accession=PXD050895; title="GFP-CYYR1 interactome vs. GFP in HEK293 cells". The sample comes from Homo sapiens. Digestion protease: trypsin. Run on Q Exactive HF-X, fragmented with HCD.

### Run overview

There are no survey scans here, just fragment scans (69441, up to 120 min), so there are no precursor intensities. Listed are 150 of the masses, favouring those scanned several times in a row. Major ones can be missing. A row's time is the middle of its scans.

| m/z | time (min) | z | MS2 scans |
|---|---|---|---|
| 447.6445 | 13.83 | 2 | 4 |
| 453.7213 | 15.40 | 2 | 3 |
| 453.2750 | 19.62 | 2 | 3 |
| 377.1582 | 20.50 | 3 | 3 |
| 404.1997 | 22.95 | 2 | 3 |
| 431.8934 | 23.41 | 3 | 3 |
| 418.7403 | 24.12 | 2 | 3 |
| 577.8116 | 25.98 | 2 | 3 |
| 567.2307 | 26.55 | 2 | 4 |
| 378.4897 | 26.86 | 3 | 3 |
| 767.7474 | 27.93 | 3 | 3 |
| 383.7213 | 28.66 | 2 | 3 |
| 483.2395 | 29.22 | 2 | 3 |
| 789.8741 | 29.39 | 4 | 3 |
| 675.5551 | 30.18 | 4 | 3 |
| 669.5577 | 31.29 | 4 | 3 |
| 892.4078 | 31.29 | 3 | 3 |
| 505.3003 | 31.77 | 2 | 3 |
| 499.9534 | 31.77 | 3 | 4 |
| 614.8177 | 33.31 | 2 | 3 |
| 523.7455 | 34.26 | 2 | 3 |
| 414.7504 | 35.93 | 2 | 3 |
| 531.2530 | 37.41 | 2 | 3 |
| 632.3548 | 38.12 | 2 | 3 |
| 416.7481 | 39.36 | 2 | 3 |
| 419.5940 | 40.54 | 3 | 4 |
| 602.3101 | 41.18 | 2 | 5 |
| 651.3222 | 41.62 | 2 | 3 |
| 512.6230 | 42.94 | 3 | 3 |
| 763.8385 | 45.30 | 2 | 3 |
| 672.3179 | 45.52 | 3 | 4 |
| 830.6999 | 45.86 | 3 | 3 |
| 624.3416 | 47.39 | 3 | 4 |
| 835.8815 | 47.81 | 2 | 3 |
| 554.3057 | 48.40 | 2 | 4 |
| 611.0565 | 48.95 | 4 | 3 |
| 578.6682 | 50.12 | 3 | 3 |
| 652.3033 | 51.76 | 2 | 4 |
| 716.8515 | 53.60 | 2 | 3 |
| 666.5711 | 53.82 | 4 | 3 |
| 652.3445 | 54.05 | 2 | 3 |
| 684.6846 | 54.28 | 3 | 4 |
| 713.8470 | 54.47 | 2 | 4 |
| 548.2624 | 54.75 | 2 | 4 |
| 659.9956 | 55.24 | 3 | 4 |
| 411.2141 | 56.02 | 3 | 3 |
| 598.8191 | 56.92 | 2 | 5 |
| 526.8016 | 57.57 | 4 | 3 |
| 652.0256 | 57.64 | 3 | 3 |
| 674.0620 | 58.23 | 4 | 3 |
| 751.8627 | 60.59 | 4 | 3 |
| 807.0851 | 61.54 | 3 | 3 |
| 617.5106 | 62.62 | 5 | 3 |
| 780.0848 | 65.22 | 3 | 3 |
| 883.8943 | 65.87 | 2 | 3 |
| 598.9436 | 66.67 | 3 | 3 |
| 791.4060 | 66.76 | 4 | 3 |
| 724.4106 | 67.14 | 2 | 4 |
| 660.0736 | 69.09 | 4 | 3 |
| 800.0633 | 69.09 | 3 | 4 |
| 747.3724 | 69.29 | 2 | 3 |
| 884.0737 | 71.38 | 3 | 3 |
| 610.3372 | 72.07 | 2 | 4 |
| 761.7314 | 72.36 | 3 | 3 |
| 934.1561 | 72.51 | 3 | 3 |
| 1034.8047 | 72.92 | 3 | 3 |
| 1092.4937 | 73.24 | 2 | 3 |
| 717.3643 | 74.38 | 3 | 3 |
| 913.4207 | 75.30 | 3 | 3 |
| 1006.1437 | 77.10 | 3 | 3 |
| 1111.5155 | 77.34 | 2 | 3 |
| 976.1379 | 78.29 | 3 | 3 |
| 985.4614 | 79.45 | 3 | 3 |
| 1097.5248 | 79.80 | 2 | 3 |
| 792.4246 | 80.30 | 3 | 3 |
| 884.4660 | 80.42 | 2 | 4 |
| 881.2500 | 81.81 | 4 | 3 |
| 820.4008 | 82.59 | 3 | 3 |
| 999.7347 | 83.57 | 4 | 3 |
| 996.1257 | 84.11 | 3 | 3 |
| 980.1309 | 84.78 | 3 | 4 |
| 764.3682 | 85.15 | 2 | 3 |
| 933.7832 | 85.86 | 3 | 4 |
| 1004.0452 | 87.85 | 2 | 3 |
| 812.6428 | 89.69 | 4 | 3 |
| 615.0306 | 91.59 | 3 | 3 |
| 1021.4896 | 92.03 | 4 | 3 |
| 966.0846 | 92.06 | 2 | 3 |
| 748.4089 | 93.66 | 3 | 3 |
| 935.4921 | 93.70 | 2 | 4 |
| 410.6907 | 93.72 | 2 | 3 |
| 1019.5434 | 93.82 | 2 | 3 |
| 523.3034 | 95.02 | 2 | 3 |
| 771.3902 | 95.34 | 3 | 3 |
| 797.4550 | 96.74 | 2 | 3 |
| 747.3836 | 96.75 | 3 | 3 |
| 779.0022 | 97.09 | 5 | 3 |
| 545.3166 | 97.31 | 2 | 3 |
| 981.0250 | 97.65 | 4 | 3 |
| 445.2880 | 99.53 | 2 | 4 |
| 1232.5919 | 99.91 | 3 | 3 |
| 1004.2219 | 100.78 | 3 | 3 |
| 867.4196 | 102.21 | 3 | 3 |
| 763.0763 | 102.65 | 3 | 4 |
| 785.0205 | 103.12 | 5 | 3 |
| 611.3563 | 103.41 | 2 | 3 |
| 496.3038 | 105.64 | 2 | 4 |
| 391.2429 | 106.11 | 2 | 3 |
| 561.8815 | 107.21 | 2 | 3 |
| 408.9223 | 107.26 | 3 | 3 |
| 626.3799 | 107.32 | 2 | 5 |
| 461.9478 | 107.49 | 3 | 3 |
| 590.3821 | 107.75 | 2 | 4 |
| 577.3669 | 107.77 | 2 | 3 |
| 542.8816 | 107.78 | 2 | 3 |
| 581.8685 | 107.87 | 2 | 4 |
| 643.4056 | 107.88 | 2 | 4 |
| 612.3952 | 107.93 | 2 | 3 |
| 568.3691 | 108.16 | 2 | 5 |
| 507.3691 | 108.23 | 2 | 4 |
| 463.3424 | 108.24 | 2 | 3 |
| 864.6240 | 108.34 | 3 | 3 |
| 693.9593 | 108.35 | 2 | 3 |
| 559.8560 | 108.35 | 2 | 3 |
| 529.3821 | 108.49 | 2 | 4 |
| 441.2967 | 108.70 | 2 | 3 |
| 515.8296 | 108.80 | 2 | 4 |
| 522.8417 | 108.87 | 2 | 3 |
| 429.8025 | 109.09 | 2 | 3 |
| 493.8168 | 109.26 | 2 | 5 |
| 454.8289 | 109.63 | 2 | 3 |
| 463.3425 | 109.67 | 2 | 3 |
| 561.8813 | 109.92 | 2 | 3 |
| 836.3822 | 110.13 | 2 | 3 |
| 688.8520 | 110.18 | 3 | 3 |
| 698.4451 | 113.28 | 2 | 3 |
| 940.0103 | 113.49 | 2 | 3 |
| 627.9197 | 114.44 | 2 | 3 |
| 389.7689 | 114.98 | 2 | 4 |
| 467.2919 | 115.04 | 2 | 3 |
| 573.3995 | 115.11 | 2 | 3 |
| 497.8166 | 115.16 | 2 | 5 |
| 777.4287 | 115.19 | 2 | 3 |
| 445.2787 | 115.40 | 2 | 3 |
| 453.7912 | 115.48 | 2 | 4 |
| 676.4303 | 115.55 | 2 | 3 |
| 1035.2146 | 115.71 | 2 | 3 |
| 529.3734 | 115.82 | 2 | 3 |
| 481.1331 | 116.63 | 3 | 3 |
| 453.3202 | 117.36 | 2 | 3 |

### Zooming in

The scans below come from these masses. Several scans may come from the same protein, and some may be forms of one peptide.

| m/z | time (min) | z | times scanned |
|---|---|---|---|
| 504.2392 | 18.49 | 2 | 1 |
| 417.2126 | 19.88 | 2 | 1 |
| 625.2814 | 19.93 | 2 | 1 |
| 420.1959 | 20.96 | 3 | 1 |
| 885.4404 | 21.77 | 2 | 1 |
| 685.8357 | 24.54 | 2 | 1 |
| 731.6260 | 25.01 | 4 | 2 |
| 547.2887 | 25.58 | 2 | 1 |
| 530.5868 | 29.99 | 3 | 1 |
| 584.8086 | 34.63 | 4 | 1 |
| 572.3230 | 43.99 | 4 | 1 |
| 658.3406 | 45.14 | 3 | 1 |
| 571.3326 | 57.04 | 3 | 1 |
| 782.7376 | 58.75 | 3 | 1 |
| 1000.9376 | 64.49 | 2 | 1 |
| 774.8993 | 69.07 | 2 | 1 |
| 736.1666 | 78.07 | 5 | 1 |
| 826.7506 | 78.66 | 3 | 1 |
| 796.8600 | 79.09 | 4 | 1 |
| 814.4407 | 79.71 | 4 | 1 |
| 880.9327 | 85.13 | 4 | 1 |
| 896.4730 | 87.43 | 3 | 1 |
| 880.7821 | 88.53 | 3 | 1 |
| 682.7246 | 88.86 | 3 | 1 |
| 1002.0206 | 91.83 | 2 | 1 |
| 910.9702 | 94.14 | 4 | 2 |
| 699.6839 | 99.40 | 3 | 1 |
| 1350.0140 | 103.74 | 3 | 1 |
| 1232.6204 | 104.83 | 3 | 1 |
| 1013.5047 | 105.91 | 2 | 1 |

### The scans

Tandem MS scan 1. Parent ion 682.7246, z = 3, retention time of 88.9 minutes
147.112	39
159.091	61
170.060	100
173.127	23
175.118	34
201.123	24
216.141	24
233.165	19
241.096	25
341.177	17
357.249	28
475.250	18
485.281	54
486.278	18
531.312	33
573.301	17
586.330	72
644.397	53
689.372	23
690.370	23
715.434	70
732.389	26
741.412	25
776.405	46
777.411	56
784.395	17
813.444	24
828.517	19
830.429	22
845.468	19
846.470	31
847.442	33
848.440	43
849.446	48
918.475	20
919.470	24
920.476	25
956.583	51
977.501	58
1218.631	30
Hits: {"AETARLTSFIGAIAIGDLVK": 0.90}
Protein: T-complex protein 1 subunit beta (CCT2, P78371)
Peak annotations: {"715.434": "y7", "977.501": "b9", "644.397": "y6", "956.583": "y10", "147.112": "y1", "531.312": "y5", "830.429": "b8", "828.517": "y8"}

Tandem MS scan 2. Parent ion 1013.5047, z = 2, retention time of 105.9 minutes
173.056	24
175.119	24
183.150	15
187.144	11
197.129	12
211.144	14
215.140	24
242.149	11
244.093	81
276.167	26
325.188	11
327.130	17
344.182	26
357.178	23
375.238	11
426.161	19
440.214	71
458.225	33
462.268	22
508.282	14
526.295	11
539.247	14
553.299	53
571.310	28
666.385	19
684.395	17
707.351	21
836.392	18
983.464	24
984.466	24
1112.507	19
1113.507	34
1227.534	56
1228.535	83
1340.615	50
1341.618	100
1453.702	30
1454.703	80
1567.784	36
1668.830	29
Hits: {"(-17.03)-QQADIIFMPYNYLLDAK": 0.50, "AGLESSEGGGGPERPGARGQR as its M+1 isotope": 0.15}
Another sequence also explains some of the peaks.
Protein: Regulator of telomere elongation helicase 1 (RTEL1, Q9NZ71), if the peptide is right
Peak annotations, taking the likeliest candidate: {"426.161": "b4", "539.247": "b5"}

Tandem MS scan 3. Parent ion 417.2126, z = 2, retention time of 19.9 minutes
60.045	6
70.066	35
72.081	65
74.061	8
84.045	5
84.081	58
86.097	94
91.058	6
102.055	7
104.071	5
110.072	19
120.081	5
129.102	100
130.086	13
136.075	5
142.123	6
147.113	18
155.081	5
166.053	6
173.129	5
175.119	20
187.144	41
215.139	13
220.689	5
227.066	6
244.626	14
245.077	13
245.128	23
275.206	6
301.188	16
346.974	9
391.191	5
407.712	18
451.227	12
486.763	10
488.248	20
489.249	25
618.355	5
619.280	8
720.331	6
Hits: {"ITGCASPGK": 0.99}
Protein: T-complex protein 1 subunit delta (CCT4, P50991)
Peak annotations: {"129.102": "y1-H2O", "86.097": "imm. L/I", "84.081": "imm. K-NH3", "187.144": "a2", "70.066": "imm. P", "147.113": "y1", "301.188": "y3", "130.086": "y1-NH3", "215.139": "b2", "619.280": "y7", "74.061": "imm. T", "720.331": "y8", "60.045": "imm. S"}

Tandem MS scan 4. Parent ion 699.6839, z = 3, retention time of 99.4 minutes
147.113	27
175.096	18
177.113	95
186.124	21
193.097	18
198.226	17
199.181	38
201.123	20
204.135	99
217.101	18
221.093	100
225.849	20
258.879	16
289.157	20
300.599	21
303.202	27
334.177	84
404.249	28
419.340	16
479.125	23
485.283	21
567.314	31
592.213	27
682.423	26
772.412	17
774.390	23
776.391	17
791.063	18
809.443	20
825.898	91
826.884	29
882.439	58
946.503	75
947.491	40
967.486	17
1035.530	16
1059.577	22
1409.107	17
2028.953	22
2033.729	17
Hits: {"YGIICMEDLIHEIYTVGK": 0.99}
Protein: Large ribosomal subunit protein uL30 (RPL7, P18124)
Peak annotations: {"221.093": "b2", "204.135": "y2", "825.898": "y14++", "334.177": "b3", "946.503": "y8", "882.439": "y15++", "567.314": "y5", "404.249": "y4", "147.113": "y1", "303.202": "y3", "774.390": "y13++", "479.125": "internal CMED", "1059.577": "y9", "186.124": "y2-H2O", "201.123": "internal TV", "809.443": "y7", "217.101": "internal IC", "193.097": "a2", "967.486": "y17++"}

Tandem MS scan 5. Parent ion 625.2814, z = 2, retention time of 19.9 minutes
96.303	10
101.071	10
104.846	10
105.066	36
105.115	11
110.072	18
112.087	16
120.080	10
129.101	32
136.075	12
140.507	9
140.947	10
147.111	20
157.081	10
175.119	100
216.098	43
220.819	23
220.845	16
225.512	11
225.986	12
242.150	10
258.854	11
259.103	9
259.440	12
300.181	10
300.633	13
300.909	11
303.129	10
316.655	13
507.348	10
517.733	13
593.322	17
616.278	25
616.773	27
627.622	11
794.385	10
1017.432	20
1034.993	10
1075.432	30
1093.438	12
Hits: {"SQSWEERGDR": 0.90}
Protein: GRB10-interacting GYF protein 2 (GIGYF2, Q6Y7W6)
Peak annotations: {"175.119": "y1", "216.098": "b2", "1075.432": "b9", "616.773": "prec-NH3++", "616.278": "prec-H2O++", "1017.432": "y8-NH3", "112.087": "imm. R-NH3", "517.733": "y8++", "316.655": "y5++", "303.129": "b3", "101.071": "imm. Q"}

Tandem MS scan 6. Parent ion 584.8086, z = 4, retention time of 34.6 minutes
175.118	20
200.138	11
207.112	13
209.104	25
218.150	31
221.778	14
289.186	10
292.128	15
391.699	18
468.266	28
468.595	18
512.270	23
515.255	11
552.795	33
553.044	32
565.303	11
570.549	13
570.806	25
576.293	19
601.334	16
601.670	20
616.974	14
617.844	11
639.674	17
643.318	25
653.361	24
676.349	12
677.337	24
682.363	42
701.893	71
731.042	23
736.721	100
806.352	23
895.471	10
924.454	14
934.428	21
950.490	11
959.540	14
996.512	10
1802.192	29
Hits: {"GAYQDRDKPAQIRFSNISAAK": 0.99}
Protein: T-complex protein 1 subunit delta (CCT4, P50991)
Peak annotations: {"736.721": "y19+++", "701.893": "y13++", "682.363": "y18+++", "218.150": "y2", "468.266": "y13+++", "653.361": "y12++", "806.352": "b7", "934.428": "b8", "601.670": "y16+++ iso1", "639.674": "y17+++", "601.334": "y16+++", "292.128": "b3", "924.454": "b16++", "570.549": "y20++++", "617.844": "y11++", "515.255": "internal DRDK", "200.138": "y2-H2O", "950.490": "y17-NH3++", "289.186": "y3"}

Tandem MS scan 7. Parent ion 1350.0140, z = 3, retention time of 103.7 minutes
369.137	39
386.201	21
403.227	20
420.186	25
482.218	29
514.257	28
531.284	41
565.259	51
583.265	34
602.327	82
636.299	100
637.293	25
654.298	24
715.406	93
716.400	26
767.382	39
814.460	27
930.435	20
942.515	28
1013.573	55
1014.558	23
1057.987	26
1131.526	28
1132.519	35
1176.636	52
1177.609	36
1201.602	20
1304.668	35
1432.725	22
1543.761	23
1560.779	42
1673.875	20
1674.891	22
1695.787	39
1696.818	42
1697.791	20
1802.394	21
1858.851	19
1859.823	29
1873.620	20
Hits: {"(-17.03)-QQELTALYQMQHLQYQQFLIQQQYAQVLAQQQK": 0.99}
Protein: GRB10-interacting GYF protein 2 (GIGYF2, Q6Y7W6)
Peak annotations: {"636.299": "b6-H2O", "715.406": "y6", "602.327": "y5", "1013.573": "y9", "1176.636": "y10", "565.259": "b5-H2O", "1560.779": "y13", "531.284": "y4", "1695.787": "b14", "767.382": "b7", "369.137": "b3", "1304.668": "y11", "583.265": "b5", "482.218": "b4", "942.515": "y8", "1131.526": "b18++", "514.257": "y4-NH3", "814.460": "y7", "1057.987": "b17++", "420.186": "internal QYQ", "654.298": "b6", "1543.761": "y13-NH3", "1674.891": "y14 iso1", "1432.725": "y12", "386.201": "y3-NH3", "403.227": "y3", "1673.875": "y14", "930.435": "b8", "1858.851": "b15"}

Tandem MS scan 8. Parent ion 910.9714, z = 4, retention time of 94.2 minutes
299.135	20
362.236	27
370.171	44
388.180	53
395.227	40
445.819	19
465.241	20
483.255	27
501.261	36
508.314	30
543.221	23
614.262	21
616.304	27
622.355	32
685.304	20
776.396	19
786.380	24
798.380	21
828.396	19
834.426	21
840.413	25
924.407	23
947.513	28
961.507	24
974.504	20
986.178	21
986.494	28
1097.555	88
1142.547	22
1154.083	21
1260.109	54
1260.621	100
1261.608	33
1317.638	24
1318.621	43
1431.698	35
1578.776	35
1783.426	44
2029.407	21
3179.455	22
Hits: {"SSAAALPSPILNPDIPYNQLFINNEWQDAVSKK": 0.90}
Protein: Aldehyde dehydrogenase X, mitochondrial (ALDH1B1, P30837)
Peak annotations: {"1260.621": "y21++ iso1", "1097.555": "y18++", "1260.109": "y21++", "388.180": "b5", "370.171": "b5-H2O", "1318.621": "y11", "395.227": "internal LPSP", "501.261": "b6", "1578.776": "y13", "1431.698": "y12", "616.304": "internal PYNQL", "483.255": "b6-H2O", "362.236": "y3", "840.413": "y21+++", "961.507": "y8", "1317.638": "b14-NH3", "1154.083": "y19++", "986.178": "y25+++", "299.135": "b4-H2O"}

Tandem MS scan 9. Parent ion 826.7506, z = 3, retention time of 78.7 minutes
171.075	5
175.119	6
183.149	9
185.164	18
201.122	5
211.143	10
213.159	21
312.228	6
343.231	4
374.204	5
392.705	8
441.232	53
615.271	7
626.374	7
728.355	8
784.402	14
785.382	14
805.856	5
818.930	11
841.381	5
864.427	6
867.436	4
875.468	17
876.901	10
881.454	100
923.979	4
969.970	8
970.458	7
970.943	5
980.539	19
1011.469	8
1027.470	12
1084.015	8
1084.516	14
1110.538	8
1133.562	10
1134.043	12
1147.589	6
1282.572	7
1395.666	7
Hits: {"LVVIDSVAAPFRCEFDSQASAPR": 0.90}
Protein: DNA repair protein XRCC3 (XRCC3, O43542)
Peak annotations: {"213.159": "b2", "185.164": "a2", "1084.516": "y20++ iso1", "1027.470": "y19++", "876.901": "y16++", "1133.562": "y21++", "1084.015": "y20++", "969.970": "y18++", "312.228": "b3", "175.119": "y1", "841.381": "y15++"}
Likely co-fragmented peptide: REVDDLGPEVGDIKIIPLYSTLPPQQQQR, charge 4, m/z 826.94; its peaks: b5 615.271, b6 728.355, y6 784.402, b7 785.382, y7 881.454, b9 1011.469, b10 1110.538, b13 1395.666

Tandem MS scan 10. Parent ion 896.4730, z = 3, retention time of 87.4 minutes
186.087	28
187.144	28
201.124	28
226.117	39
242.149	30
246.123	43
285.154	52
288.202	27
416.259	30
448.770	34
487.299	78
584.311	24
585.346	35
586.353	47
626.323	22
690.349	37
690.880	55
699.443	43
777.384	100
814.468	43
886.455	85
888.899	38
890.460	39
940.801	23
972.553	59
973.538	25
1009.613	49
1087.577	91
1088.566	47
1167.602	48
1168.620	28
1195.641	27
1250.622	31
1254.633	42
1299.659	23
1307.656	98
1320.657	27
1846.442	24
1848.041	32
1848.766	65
Hits: {"ALRMLPTIIADNAGYDSADLVAQLR": 0.99}
Protein: T-complex protein 1 subunit beta (CCT2, P78371)
Peak annotations: {"1307.656": "y12", "1087.577": "y10", "487.299": "y4", "972.553": "y9", "690.880": "b13++", "1009.613": "b9", "586.353": "y5", "814.468": "y7", "699.443": "y6", "890.460": "prec-H2O+++", "585.346": "b5", "448.770": "b8++", "1250.622": "y11", "242.149": "internal QL", "416.259": "y3", "186.087": "internal NA", "288.202": "y2", "1299.659": "y24-H2O++"}

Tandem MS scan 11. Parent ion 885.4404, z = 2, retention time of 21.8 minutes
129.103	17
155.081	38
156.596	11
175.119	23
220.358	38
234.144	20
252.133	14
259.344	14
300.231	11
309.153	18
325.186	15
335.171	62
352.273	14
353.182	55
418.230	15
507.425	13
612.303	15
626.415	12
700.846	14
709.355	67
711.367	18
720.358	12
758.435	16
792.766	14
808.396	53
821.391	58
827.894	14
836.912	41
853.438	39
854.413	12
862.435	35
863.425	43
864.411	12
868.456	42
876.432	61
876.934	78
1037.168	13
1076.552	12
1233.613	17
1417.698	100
Hits: {"PGPTPSGTNVGSSGRSPSK": 0.99}
Protein: Protein transport protein Sec61 subunit beta (SEC61B, P60468)
Peak annotations: {"1417.698": "y15", "876.934": "prec-NH3++", "709.355": "y15++", "335.171": "b4-H2O", "876.432": "prec-H2O++", "353.182": "b4", "808.396": "y17++", "836.912": "y18++", "155.081": "b2", "862.435": "y9", "234.144": "y2", "1233.613": "y13", "129.103": "y1-H2O", "418.230": "y4", "325.186": "a4", "252.133": "b3", "700.846": "y15-NH3++"}

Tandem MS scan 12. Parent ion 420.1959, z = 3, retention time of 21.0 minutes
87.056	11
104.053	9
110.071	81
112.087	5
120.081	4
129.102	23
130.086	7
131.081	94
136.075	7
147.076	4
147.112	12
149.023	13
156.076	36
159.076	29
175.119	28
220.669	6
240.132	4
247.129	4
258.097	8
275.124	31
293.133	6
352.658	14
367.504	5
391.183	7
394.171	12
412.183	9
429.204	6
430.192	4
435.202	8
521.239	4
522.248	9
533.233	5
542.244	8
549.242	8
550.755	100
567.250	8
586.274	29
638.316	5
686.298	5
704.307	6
Hits: {"SAGWREHMER": 0.99}
Protein: GRB10-interacting GYF protein 2 (GIGYF2, Q6Y7W6)
Peak annotations: {"550.755": "y8++", "131.081": "a2", "110.071": "imm. H", "159.076": "b2", "586.274": "y9++", "175.119": "y1", "104.053": "imm. M", "522.248": "y7++", "542.244": "y8-NH3++", "435.202": "y3", "391.183": "y9+++", "429.204": "y6++", "367.504": "y8+++", "112.087": "imm. R-NH3"}

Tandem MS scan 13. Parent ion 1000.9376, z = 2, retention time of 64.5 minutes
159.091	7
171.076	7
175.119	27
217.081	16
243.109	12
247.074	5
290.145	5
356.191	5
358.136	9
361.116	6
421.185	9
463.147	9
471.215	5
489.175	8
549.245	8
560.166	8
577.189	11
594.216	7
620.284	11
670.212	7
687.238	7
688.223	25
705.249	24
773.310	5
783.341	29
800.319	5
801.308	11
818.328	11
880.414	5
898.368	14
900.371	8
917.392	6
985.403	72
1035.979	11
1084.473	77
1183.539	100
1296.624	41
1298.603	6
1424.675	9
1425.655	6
Hits: {"TDMDNQIVVSDYAQMDR": 0.99}
Protein: T-complex protein 1 subunit delta (CCT4, P50991)
Peak annotations: {"1183.539": "y10", "1084.473": "y9", "985.403": "y8", "1296.624": "y11", "783.341": "y6", "175.119": "y1", "688.223": "b6-NH3", "705.249": "b6", "217.081": "b2", "898.368": "y7", "243.109": "internal NQ", "801.308": "b7-NH3", "818.328": "b7", "577.189": "b5", "620.284": "y5", "421.185": "y3", "1424.675": "y12", "358.136": "internal DNQ", "463.147": "b4", "900.371": "b8-NH3", "560.166": "b5-NH3", "489.175": "internal MDNQ", "549.245": "y4", "687.238": "b6-H2O", "917.392": "b8", "361.116": "internal MDN", "800.319": "b7-H2O", "356.191": "internal NQI", "290.145": "y2", "471.215": "internal DNQI", "247.074": "internal DM"}

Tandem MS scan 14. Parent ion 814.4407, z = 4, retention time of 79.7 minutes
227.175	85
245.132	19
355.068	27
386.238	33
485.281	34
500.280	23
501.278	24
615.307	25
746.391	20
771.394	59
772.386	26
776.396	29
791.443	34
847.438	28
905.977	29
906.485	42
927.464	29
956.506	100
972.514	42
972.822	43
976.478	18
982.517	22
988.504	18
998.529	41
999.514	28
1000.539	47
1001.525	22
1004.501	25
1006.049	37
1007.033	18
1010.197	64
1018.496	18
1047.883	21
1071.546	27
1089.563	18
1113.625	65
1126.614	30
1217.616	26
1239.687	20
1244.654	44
Hits: {"ILLSSGRDASLMVTNDGATILKNIGVDNPAAK": 0.99}
Protein: T-complex protein 1 subunit beta (CCT2, P78371)
Peak annotations: {"956.506": "y19++", "227.175": "b2", "1113.625": "b11", "1010.197": "y30+++", "771.394": "y8", "1000.539": "b10", "1244.654": "b12", "906.485": "y18++ iso1", "972.514": "y29+++", "998.529": "y10", "1006.049": "y20++", "791.443": "y16++", "485.281": "y14+++", "386.238": "y4", "1126.614": "y11", "905.977": "y18++", "999.514": "b20-H2O++", "1071.546": "y21++", "615.307": "y6", "500.280": "y5", "982.517": "b10-H2O", "1047.883": "y31+++", "1239.687": "y12", "245.132": "internal LM"}

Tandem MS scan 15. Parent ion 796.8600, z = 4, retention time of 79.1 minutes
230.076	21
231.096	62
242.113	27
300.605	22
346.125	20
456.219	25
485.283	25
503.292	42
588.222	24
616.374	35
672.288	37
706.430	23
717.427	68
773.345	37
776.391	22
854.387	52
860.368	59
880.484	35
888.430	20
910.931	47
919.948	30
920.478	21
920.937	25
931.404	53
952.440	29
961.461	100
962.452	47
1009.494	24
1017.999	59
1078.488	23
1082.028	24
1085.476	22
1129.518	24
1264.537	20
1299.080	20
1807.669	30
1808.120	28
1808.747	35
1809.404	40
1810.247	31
Hits: {"TEDNQSSEMQLTIDSLKDAFASTSEGHDK": 0.99}
Protein: Soluble lamin-associated protein of 75 kDa (FAM169A, Q9Y6X4)
Peak annotations: {"961.461": "y18++", "231.096": "b2", "1017.999": "y19++", "860.368": "y8", "931.404": "y9", "854.387": "y16++", "910.931": "y17++", "773.345": "y7", "672.288": "y6", "952.440": "b17-NH3++", "456.219": "y4", "588.222": "b5", "1009.494": "y19-NH3++", "1082.028": "y20++", "1078.488": "y10", "230.076": "internal DN", "1299.080": "y24++", "346.125": "b3", "1264.537": "y12"}

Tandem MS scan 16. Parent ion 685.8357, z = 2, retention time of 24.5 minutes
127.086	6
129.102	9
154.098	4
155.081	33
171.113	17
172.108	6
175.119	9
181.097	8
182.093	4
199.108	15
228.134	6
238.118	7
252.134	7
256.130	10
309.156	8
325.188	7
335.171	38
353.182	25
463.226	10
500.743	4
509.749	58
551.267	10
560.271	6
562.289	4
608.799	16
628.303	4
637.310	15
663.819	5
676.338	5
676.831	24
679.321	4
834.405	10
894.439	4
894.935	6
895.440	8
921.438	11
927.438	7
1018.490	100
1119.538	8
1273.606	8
Against scan 11, the neutral mass is about 399.21 Da lighter. Shared peaks include that scan's b2, b3 and b4. Shifted by that mass, divided by the ion's charge: that scan's y9 to 463.226 (y5 here), y13 to 834.405 (y9 here), y15 to 1018.490 (y11 here), y15++ to 509.749 (y11++ here), y17++ to 608.799 (y13++ here).
Hits: {"PGPTPSGTNVGSSGR": 0.99}
Protein: Protein transport protein Sec61 subunit beta (SEC61B, P60468)
Peak annotations: {"1018.490": "y11", "509.749": "y11++", "335.171": "b4-H2O", "155.081": "b2", "353.182": "b4", "676.831": "prec-H2O++", "171.113": "internal PT-CO", "608.799": "y13++", "199.108": "internal PT", "637.310": "y14++", "921.438": "y10", "463.226": "y5", "551.267": "y12-H2O++", "256.130": "internal GPT", "834.405": "y9", "175.119": "y1", "1273.606": "y14", "181.097": "internal PT-H2O", "1119.538": "y12", "252.134": "b3", "325.188": "a4", "238.118": "internal GPT-H2O", "127.086": "a2", "560.271": "y12++", "676.338": "y7", "628.303": "y14-H2O++", "562.289": "y6", "500.743": "y11-H2O++"}

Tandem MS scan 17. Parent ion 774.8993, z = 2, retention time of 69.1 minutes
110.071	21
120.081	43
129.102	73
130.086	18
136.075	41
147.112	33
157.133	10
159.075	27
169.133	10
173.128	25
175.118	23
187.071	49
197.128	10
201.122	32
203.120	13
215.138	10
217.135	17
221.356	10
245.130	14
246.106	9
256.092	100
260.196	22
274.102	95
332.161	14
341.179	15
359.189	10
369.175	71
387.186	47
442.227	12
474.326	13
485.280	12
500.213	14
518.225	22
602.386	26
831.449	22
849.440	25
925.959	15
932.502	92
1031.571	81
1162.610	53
Hits: {"DASLMVTNDGATILK": 0.99}
Protein: T-complex protein 1 subunit beta (CCT2, P78371)
Peak annotations: {"256.092": "b3-H2O", "274.102": "b3", "932.502": "y9", "1031.571": "y10", "129.102": "y1-H2O", "369.175": "b4-H2O", "1162.610": "y11", "187.071": "b2", "387.186": "b4", "147.112": "y1", "201.122": "internal SL", "159.075": "a2", "602.386": "y6", "173.128": "internal SL-CO", "260.196": "y2", "518.225": "b5", "831.449": "y8", "130.086": "y1-NH3", "217.135": "internal LM-CO", "332.161": "internal SLM", "245.130": "internal LM", "500.213": "b5-H2O", "474.326": "y4", "215.138": "internal TI", "359.189": "a4", "197.128": "internal TI-H2O", "246.106": "a3"}

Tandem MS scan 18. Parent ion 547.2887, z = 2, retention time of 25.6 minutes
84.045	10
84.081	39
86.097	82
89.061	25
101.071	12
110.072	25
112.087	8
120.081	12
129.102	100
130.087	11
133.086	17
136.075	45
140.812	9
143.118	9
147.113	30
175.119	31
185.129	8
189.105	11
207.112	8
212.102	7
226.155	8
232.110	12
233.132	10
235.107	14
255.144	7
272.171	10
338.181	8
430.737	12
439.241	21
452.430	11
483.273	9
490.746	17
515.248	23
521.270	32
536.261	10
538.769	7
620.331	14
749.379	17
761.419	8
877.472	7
Hits: {"LCKEVPNYK": 0.99}
Protein: Small ribosomal subunit protein eS25 (RPS25, P62851)
Peak annotations: {"129.102": "y1-H2O", "86.097": "imm. L/I", "136.075": "imm. Y", "84.081": "imm. K-NH3", "521.270": "y4", "147.113": "y1", "439.241": "y7++", "749.379": "y6", "490.746": "y8++", "620.331": "y5", "232.110": "internal CK", "189.105": "a2", "130.087": "y1-NH3", "84.045": "imm. E-H2O", "877.472": "y7", "538.769": "prec-NH3++", "212.102": "internal PN"}

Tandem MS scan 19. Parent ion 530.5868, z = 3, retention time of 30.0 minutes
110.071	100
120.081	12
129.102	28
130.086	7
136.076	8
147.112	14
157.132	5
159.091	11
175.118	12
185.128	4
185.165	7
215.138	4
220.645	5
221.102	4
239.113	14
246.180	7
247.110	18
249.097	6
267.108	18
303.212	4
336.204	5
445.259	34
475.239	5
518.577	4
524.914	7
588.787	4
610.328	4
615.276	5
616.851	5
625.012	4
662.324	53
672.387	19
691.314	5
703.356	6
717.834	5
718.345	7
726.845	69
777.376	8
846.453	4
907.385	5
Hits: {"HEFIRSESENWR": 0.99}
Protein: GRB10-interacting GYF protein 2 (GIGYF2, Q6Y7W6)
Peak annotations: {"110.071": "imm. H", "726.845": "y11++", "662.324": "y10++", "267.108": "b2", "239.113": "a2", "120.081": "imm. F", "175.118": "y1", "159.091": "imm. W", "524.914": "prec-NH3+++", "249.097": "b2-H2O", "691.314": "y5", "615.276": "b10++", "475.239": "y3", "717.834": "y11-H2O++", "907.385": "y7", "588.787": "y9++"}

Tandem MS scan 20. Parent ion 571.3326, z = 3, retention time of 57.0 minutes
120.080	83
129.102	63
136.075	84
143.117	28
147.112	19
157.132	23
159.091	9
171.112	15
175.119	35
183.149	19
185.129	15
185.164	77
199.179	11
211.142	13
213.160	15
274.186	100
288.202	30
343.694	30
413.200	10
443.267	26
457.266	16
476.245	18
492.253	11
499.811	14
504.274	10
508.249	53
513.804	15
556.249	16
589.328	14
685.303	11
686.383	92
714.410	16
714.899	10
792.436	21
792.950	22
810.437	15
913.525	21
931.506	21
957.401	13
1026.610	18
Hits: {"KGVPRDFILPISDVR": 0.99}
Protein: Monofunctional C1-tetrahydrofolate synthase, mitochondrial (MTHFD1L, Q6UB35)
Peak annotations: {"274.186": "y2", "686.383": "y6", "120.080": "imm. F", "175.119": "y1", "343.694": "y6++", "913.525": "b8", "183.149": "internal LP-CO", "1026.610": "b9", "476.245": "y4", "714.410": "y12++", "457.266": "b8++", "513.804": "b9++", "589.328": "y5", "211.142": "internal LP", "413.200": "internal PISD"}

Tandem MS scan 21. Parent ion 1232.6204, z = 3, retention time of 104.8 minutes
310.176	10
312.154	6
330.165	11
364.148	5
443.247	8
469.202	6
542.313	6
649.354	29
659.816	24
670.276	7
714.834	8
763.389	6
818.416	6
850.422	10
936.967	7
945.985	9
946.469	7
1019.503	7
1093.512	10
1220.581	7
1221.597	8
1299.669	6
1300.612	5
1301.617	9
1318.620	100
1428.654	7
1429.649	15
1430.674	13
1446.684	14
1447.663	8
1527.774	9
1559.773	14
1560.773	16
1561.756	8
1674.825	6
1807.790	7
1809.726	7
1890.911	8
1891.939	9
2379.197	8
Hits: {"LDTLVEFPIRDLDFSEFVIQPQNESNPELYK": 0.99}
Protein: Ubiquitin carboxyl-terminal hydrolase 11 (USP11, P51784)
Peak annotations: {"1318.620": "y11", "649.354": "y5", "659.816": "y11++", "1560.773": "y13 iso1", "1429.649": "y12-NH3", "1446.684": "y12", "1559.773": "y13", "330.165": "b3", "850.422": "y7", "310.176": "y2", "1093.512": "y9", "1301.617": "y11-NH3", "945.985": "b16++", "1221.597": "y10", "714.834": "y12-H2O++", "2379.197": "y20-H2O", "1890.911": "b16", "443.247": "b4", "670.276": "internal PQNESN", "936.967": "b16-H2O++", "1019.503": "b17++", "1428.654": "y12-H2O", "542.313": "b5", "763.389": "y6", "1674.825": "y28-H2O++", "469.202": "internal PQNE", "1299.669": "b11", "312.154": "b3-H2O", "818.416": "b7", "1300.612": "y11-H2O", "364.148": "internal FSE"}

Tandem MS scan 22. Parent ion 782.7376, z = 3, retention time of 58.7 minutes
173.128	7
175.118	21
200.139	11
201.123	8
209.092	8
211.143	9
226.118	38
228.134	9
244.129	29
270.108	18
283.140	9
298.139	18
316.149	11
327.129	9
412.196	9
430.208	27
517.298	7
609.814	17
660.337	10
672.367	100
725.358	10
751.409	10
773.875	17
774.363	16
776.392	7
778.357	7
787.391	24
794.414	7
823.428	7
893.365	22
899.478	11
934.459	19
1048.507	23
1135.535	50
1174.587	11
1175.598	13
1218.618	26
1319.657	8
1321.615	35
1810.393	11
Hits: {"DSLASNIVNLTPQNQPHPTATK": 0.90}
Protein: Calmodulin-regulated spectrin-associated protein 1 (CAMSAP1, Q5T5Y3)
Peak annotations: {"1218.618": "y11", "298.139": "b3-H2O", "609.814": "y11++", "316.149": "b3", "751.409": "y7", "660.337": "y12++", "1319.657": "y12", "823.428": "y15++", "517.298": "y5"}
Likely co-fragmented peptide: DKWSNFDPTGLER, charge 2, m/z 782.87; its peaks: y1 175.118, b2 244.129, b3 430.208, y6 672.367, y7 787.391, y8 934.459, y9 1048.507, y10 1135.535, y11 1321.615

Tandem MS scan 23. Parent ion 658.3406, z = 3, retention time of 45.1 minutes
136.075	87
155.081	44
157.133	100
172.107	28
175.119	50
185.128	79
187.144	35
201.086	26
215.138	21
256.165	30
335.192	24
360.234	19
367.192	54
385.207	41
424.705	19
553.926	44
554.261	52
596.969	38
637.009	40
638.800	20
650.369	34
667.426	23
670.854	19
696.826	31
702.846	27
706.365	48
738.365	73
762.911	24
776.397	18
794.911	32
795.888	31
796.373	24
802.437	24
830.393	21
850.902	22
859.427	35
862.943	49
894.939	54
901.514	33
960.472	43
Hits: {"ALAEIAKAELDDTPM(+15.99)RGR": 0.99}
Protein: Splicing factor, proline- and glutamine-rich (SFPQ, P23246)
Peak annotations: {"157.133": "a2", "185.128": "b2", "738.365": "y13++", "367.192": "y6++", "894.939": "y16++", "175.119": "y1", "862.943": "y16-CH4SO++", "706.365": "y13-CH4SO++", "385.207": "b4", "637.009": "prec-CH4SO+++", "596.969": "y16+++", "859.427": "y15++", "794.911": "y14++", "256.165": "b3", "702.846": "y12++", "201.086": "internal AE", "762.911": "y14-CH4SO++", "335.192": "y6-CH4SO++", "830.393": "y7-H2O", "638.800": "y11++", "424.705": "y7++"}

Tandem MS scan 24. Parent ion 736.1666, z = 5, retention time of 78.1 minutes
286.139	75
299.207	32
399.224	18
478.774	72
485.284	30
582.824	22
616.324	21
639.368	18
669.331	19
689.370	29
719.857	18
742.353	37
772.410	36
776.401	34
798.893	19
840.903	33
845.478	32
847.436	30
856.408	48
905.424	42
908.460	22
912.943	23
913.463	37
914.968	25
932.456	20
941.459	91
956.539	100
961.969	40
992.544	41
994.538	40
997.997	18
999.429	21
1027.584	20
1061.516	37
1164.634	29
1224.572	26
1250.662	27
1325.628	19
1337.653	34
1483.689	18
Hits: {"AAHSEGNTTAGLDMREGTIGDMAILGITESFQVKR": 0.60}
Protein: T-complex protein 1 subunit beta (CCT2, P78371), if the peptide is right
Peak annotations: {"994.538": "y8", "1164.634": "y10", "582.824": "y10++", "639.368": "y11++"}
Likely co-fragmented peptide: KEDLVFIFWAPESAPLKSK, charge 3, m/z 735.74; its peaks: b7 845.478, y9 956.539, b8 992.544, y10 1027.584

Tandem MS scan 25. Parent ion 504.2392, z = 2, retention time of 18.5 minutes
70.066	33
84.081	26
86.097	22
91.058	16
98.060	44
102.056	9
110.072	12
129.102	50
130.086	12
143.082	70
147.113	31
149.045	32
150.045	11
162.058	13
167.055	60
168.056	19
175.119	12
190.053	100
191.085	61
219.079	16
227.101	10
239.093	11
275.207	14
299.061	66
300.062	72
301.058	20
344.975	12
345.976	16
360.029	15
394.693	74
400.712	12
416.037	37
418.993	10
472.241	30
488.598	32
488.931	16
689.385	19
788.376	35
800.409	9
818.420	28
Hits: {"(+42.01)-M(+15.99)EGVEEKK": 0.99}
Protein: Large ribosomal subunit protein uL30 (RPL7, P18124)
Peak annotations: {"190.053": "b1", "129.102": "y1-H2O", "147.113": "y1", "472.241": "prec-CH4SO++", "818.420": "y7", "84.081": "imm. K-NH3", "689.385": "y6", "275.207": "y2", "162.058": "a1", "400.712": "y7-H2O++", "130.086": "y1-NH3", "102.056": "imm. E", "800.409": "y7-H2O"}

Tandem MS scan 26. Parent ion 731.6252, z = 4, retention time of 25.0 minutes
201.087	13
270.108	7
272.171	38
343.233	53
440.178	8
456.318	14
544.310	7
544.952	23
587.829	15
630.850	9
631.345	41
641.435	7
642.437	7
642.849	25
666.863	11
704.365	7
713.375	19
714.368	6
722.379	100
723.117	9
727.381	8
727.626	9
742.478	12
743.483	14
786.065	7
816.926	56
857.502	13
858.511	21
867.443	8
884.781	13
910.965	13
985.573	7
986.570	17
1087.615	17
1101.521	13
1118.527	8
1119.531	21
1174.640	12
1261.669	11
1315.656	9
Hits: {"MPGGPKPGGGPGLSTPGGHPKPPHRGGGEPR": 0.60}
Protein: Splicing factor, proline- and glutamine-rich (SFPQ, P23246), if the peptide is right
Peak annotations: {"816.926": "y16++", "272.171": "y2", "642.849": "y12++", "544.952": "y16+++", "910.965": "y18++", "884.781": "b29+++", "727.626": "prec-NH3++++ iso1", "867.443": "y17++", "727.381": "prec-NH3++++", "786.065": "y25+++", "704.365": "b8-H2O", "714.368": "b17-H2O++"}
Likely co-fragmented peptide: EASSTQDTGKLPVK, charge 2, m/z 730.88; its peaks: b2 201.087, y3 343.233, y4 456.318, y6 641.435, y7 742.478, y8 857.502, y9 985.573, b11 1118.527

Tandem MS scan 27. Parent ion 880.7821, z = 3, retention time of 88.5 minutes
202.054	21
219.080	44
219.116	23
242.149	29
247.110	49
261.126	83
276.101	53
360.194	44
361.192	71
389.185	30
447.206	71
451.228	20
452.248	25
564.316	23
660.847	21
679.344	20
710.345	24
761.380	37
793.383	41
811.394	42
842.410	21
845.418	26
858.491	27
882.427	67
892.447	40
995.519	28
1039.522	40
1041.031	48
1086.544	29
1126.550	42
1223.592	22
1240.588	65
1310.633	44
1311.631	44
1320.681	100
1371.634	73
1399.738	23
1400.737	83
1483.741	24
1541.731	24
Hits: {"LM(+15.99)WIPDTKGVYPDLLATSGDYLR": 0.90}
Protein: DDB1- and CUL4-associated factor 7 (DCAF7, P61962)
Peak annotations: {"261.126": "b2", "447.206": "b3", "882.427": "y8", "1041.031": "y19++", "360.194": "internal VYP", "811.394": "y7", "793.383": "y7-H2O", "1086.544": "b20-H2O++", "995.519": "y9", "1483.741": "y13", "710.345": "y6"}

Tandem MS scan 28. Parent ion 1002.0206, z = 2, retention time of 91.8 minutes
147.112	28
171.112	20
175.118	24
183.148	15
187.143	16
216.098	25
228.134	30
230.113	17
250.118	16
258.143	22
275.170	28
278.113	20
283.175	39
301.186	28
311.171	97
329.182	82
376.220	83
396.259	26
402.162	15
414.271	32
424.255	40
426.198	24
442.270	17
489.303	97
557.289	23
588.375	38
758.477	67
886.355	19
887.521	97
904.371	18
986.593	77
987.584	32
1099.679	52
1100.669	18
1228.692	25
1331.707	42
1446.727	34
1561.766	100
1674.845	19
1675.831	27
Hits: {"LGGTIDDCELVEGLVLTQK": 0.99}
Protein: T-complex protein 1 subunit delta (CCT4, P50991)
Peak annotations: {"1561.766": "y14", "489.303": "y4", "311.171": "b4-H2O", "887.521": "y8", "376.220": "y3", "329.182": "b4", "986.593": "y9", "758.477": "y7", "1099.679": "y10", "1331.707": "y12", "424.255": "b5-H2O", "588.375": "y5", "1446.727": "y13", "414.271": "a5", "228.134": "b3", "301.186": "a4", "147.112": "y1", "275.170": "y2", "1228.692": "y11", "216.098": "internal GGT", "557.289": "b6", "258.143": "y2-NH3", "171.112": "b2", "1674.845": "y15", "886.355": "b9-H2O", "904.371": "b9", "442.270": "b5", "230.113": "internal TQ"}

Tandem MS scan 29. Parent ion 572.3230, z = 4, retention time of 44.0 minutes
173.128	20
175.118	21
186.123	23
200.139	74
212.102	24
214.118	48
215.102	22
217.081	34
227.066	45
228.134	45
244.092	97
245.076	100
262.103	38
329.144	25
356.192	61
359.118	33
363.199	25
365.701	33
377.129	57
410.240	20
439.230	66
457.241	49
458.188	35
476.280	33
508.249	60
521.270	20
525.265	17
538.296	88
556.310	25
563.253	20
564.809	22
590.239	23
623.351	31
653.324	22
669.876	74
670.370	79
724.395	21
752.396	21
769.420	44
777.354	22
Hits: {"KLAAGHELQPLAIVDQRPSSR": 0.60}
Protein: Gap junction alpha-1 protein (GJA1, P17302), if the peptide is right
Peak annotations: {"669.876": "y12++", "365.701": "y6++", "564.809": "y10++", "175.118": "y1"}

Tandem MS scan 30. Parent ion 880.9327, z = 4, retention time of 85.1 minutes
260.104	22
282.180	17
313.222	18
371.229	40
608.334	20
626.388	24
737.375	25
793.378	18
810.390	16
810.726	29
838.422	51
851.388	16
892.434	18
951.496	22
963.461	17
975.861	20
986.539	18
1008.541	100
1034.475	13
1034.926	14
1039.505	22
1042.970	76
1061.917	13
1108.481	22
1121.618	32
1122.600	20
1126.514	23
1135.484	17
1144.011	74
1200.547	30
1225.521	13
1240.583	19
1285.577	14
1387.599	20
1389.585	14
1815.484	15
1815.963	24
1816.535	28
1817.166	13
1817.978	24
Hits: {"AAHSEGNTTAGLDMREGTIGDMAILGITESFQVK": 0.90}
Protein: T-complex protein 1 subunit beta (CCT2, P78371)
Peak annotations: {"1008.541": "y9", "1042.970": "b21++", "1144.011": "b23++", "838.422": "y7", "1121.618": "y10", "1200.547": "b24++", "737.375": "y6", "951.496": "y8", "1108.481": "b22++", "608.334": "y5", "1135.484": "b23-NH3++", "1285.577": "b26++", "1225.521": "b13", "1034.475": "b21-NH3++"}

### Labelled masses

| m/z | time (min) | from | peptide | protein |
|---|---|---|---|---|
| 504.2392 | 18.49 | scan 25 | (+42.01)-M(+15.99)EGVEEKK | RPL7 |
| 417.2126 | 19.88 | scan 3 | ITGCASPGK | CCT4 |
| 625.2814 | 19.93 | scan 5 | SQSWEERGDR | GIGYF2 |
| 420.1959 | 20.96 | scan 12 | SAGWREHMER | GIGYF2 |
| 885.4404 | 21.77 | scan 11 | PGPTPSGTNVGSSGRSPSK | SEC61B |
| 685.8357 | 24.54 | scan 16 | PGPTPSGTNVGSSGR | SEC61B |
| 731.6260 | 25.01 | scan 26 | MPGGPKPGGGPGLSTPGGHPKPPHRGGGEPR (uncertain) | SFPQ, if the peptide is right |
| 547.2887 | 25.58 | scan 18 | LCKEVPNYK | RPS25 |
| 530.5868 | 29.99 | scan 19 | HEFIRSESENWR | GIGYF2 |
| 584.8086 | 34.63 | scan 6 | GAYQDRDKPAQIRFSNISAAK | CCT4 |
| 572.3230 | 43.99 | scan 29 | KLAAGHELQPLAIVDQRPSSR (uncertain) | GJA1, if the peptide is right |
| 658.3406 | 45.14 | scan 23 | ALAEIAKAELDDTPM(+15.99)RGR | SFPQ |
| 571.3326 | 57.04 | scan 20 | KGVPRDFILPISDVR | MTHFD1L |
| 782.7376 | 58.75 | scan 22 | DSLASNIVNLTPQNQPHPTATK | CAMSAP1 |
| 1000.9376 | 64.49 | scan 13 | TDMDNQIVVSDYAQMDR | CCT4 |
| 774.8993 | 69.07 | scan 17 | DASLMVTNDGATILK | CCT2 |
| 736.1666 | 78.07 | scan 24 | AAHSEGNTTAGLDMREGTIGDMAILGITESFQVKR (uncertain) | CCT2, if the peptide is right |
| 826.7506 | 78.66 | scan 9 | LVVIDSVAAPFRCEFDSQASAPR | XRCC3 |
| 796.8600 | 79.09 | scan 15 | TEDNQSSEMQLTIDSLKDAFASTSEGHDK | FAM169A |
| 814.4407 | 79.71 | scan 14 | ILLSSGRDASLMVTNDGATILKNIGVDNPAAK | CCT2 |
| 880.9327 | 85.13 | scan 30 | AAHSEGNTTAGLDMREGTIGDMAILGITESFQVK | CCT2 |
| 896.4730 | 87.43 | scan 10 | ALRMLPTIIADNAGYDSADLVAQLR | CCT2 |
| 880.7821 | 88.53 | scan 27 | LM(+15.99)WIPDTKGVYPDLLATSGDYLR | DCAF7 |
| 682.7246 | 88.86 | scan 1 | AETARLTSFIGAIAIGDLVK | CCT2 |
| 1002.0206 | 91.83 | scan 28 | LGGTIDDCELVEGLVLTQK | CCT4 |
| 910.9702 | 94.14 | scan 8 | SSAAALPSPILNPDIPYNQLFINNEWQDAVSKK | ALDH1B1 |
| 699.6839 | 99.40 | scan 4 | YGIICMEDLIHEIYTVGK | RPL7 |
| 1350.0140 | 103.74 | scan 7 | (-17.03)-QQELTALYQMQHLQYQQFLIQQQYAQVLAQQQK | GIGYF2 |
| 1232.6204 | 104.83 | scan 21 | LDTLVEFPIRDLDFSEFVIQPQNESNPELYK | USP11 |
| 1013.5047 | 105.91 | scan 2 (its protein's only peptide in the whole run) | (-17.03)-QQADIIFMPYNYLLDAK (uncertain) | RTEL1, if the peptide is right (rests on one peptide) |

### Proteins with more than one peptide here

- Scans 1, 10, 14, 17 and 30: 5 peptides of T-complex protein 1 subunit beta (CCT2, P78371). These scans cover residues 21-40, 51-82 and 442-500 of its 535 residues. Scan 24 may belong here too.
- Scans 3, 6, 13 and 28: 4 peptides of T-complex protein 1 subunit delta (CCT4, P50991). These scans cover residues 22-42, 214-232, 258-274 and 376-384 of its 539 residues.
- Scans 4 and 25: 2 peptides of Large ribosomal subunit protein uL30 (RPL7, P18124). These scans cover residues 1-8 and 182-199 of its 248 residues.
- Scans 5, 7, 12 and 19: 4 peptides of GRB10-interacting GYF protein 2 (GIGYF2, Q6Y7W6). These scans cover residues 158-167, 194-205, 242-251 and 613-645 of its 1299 residues.
- Scans 11 and 16: 2 peptides of Protein transport protein Sec61 subunit beta (SEC61B, P60468). These scans cover residues 2-20 of its 96 residues.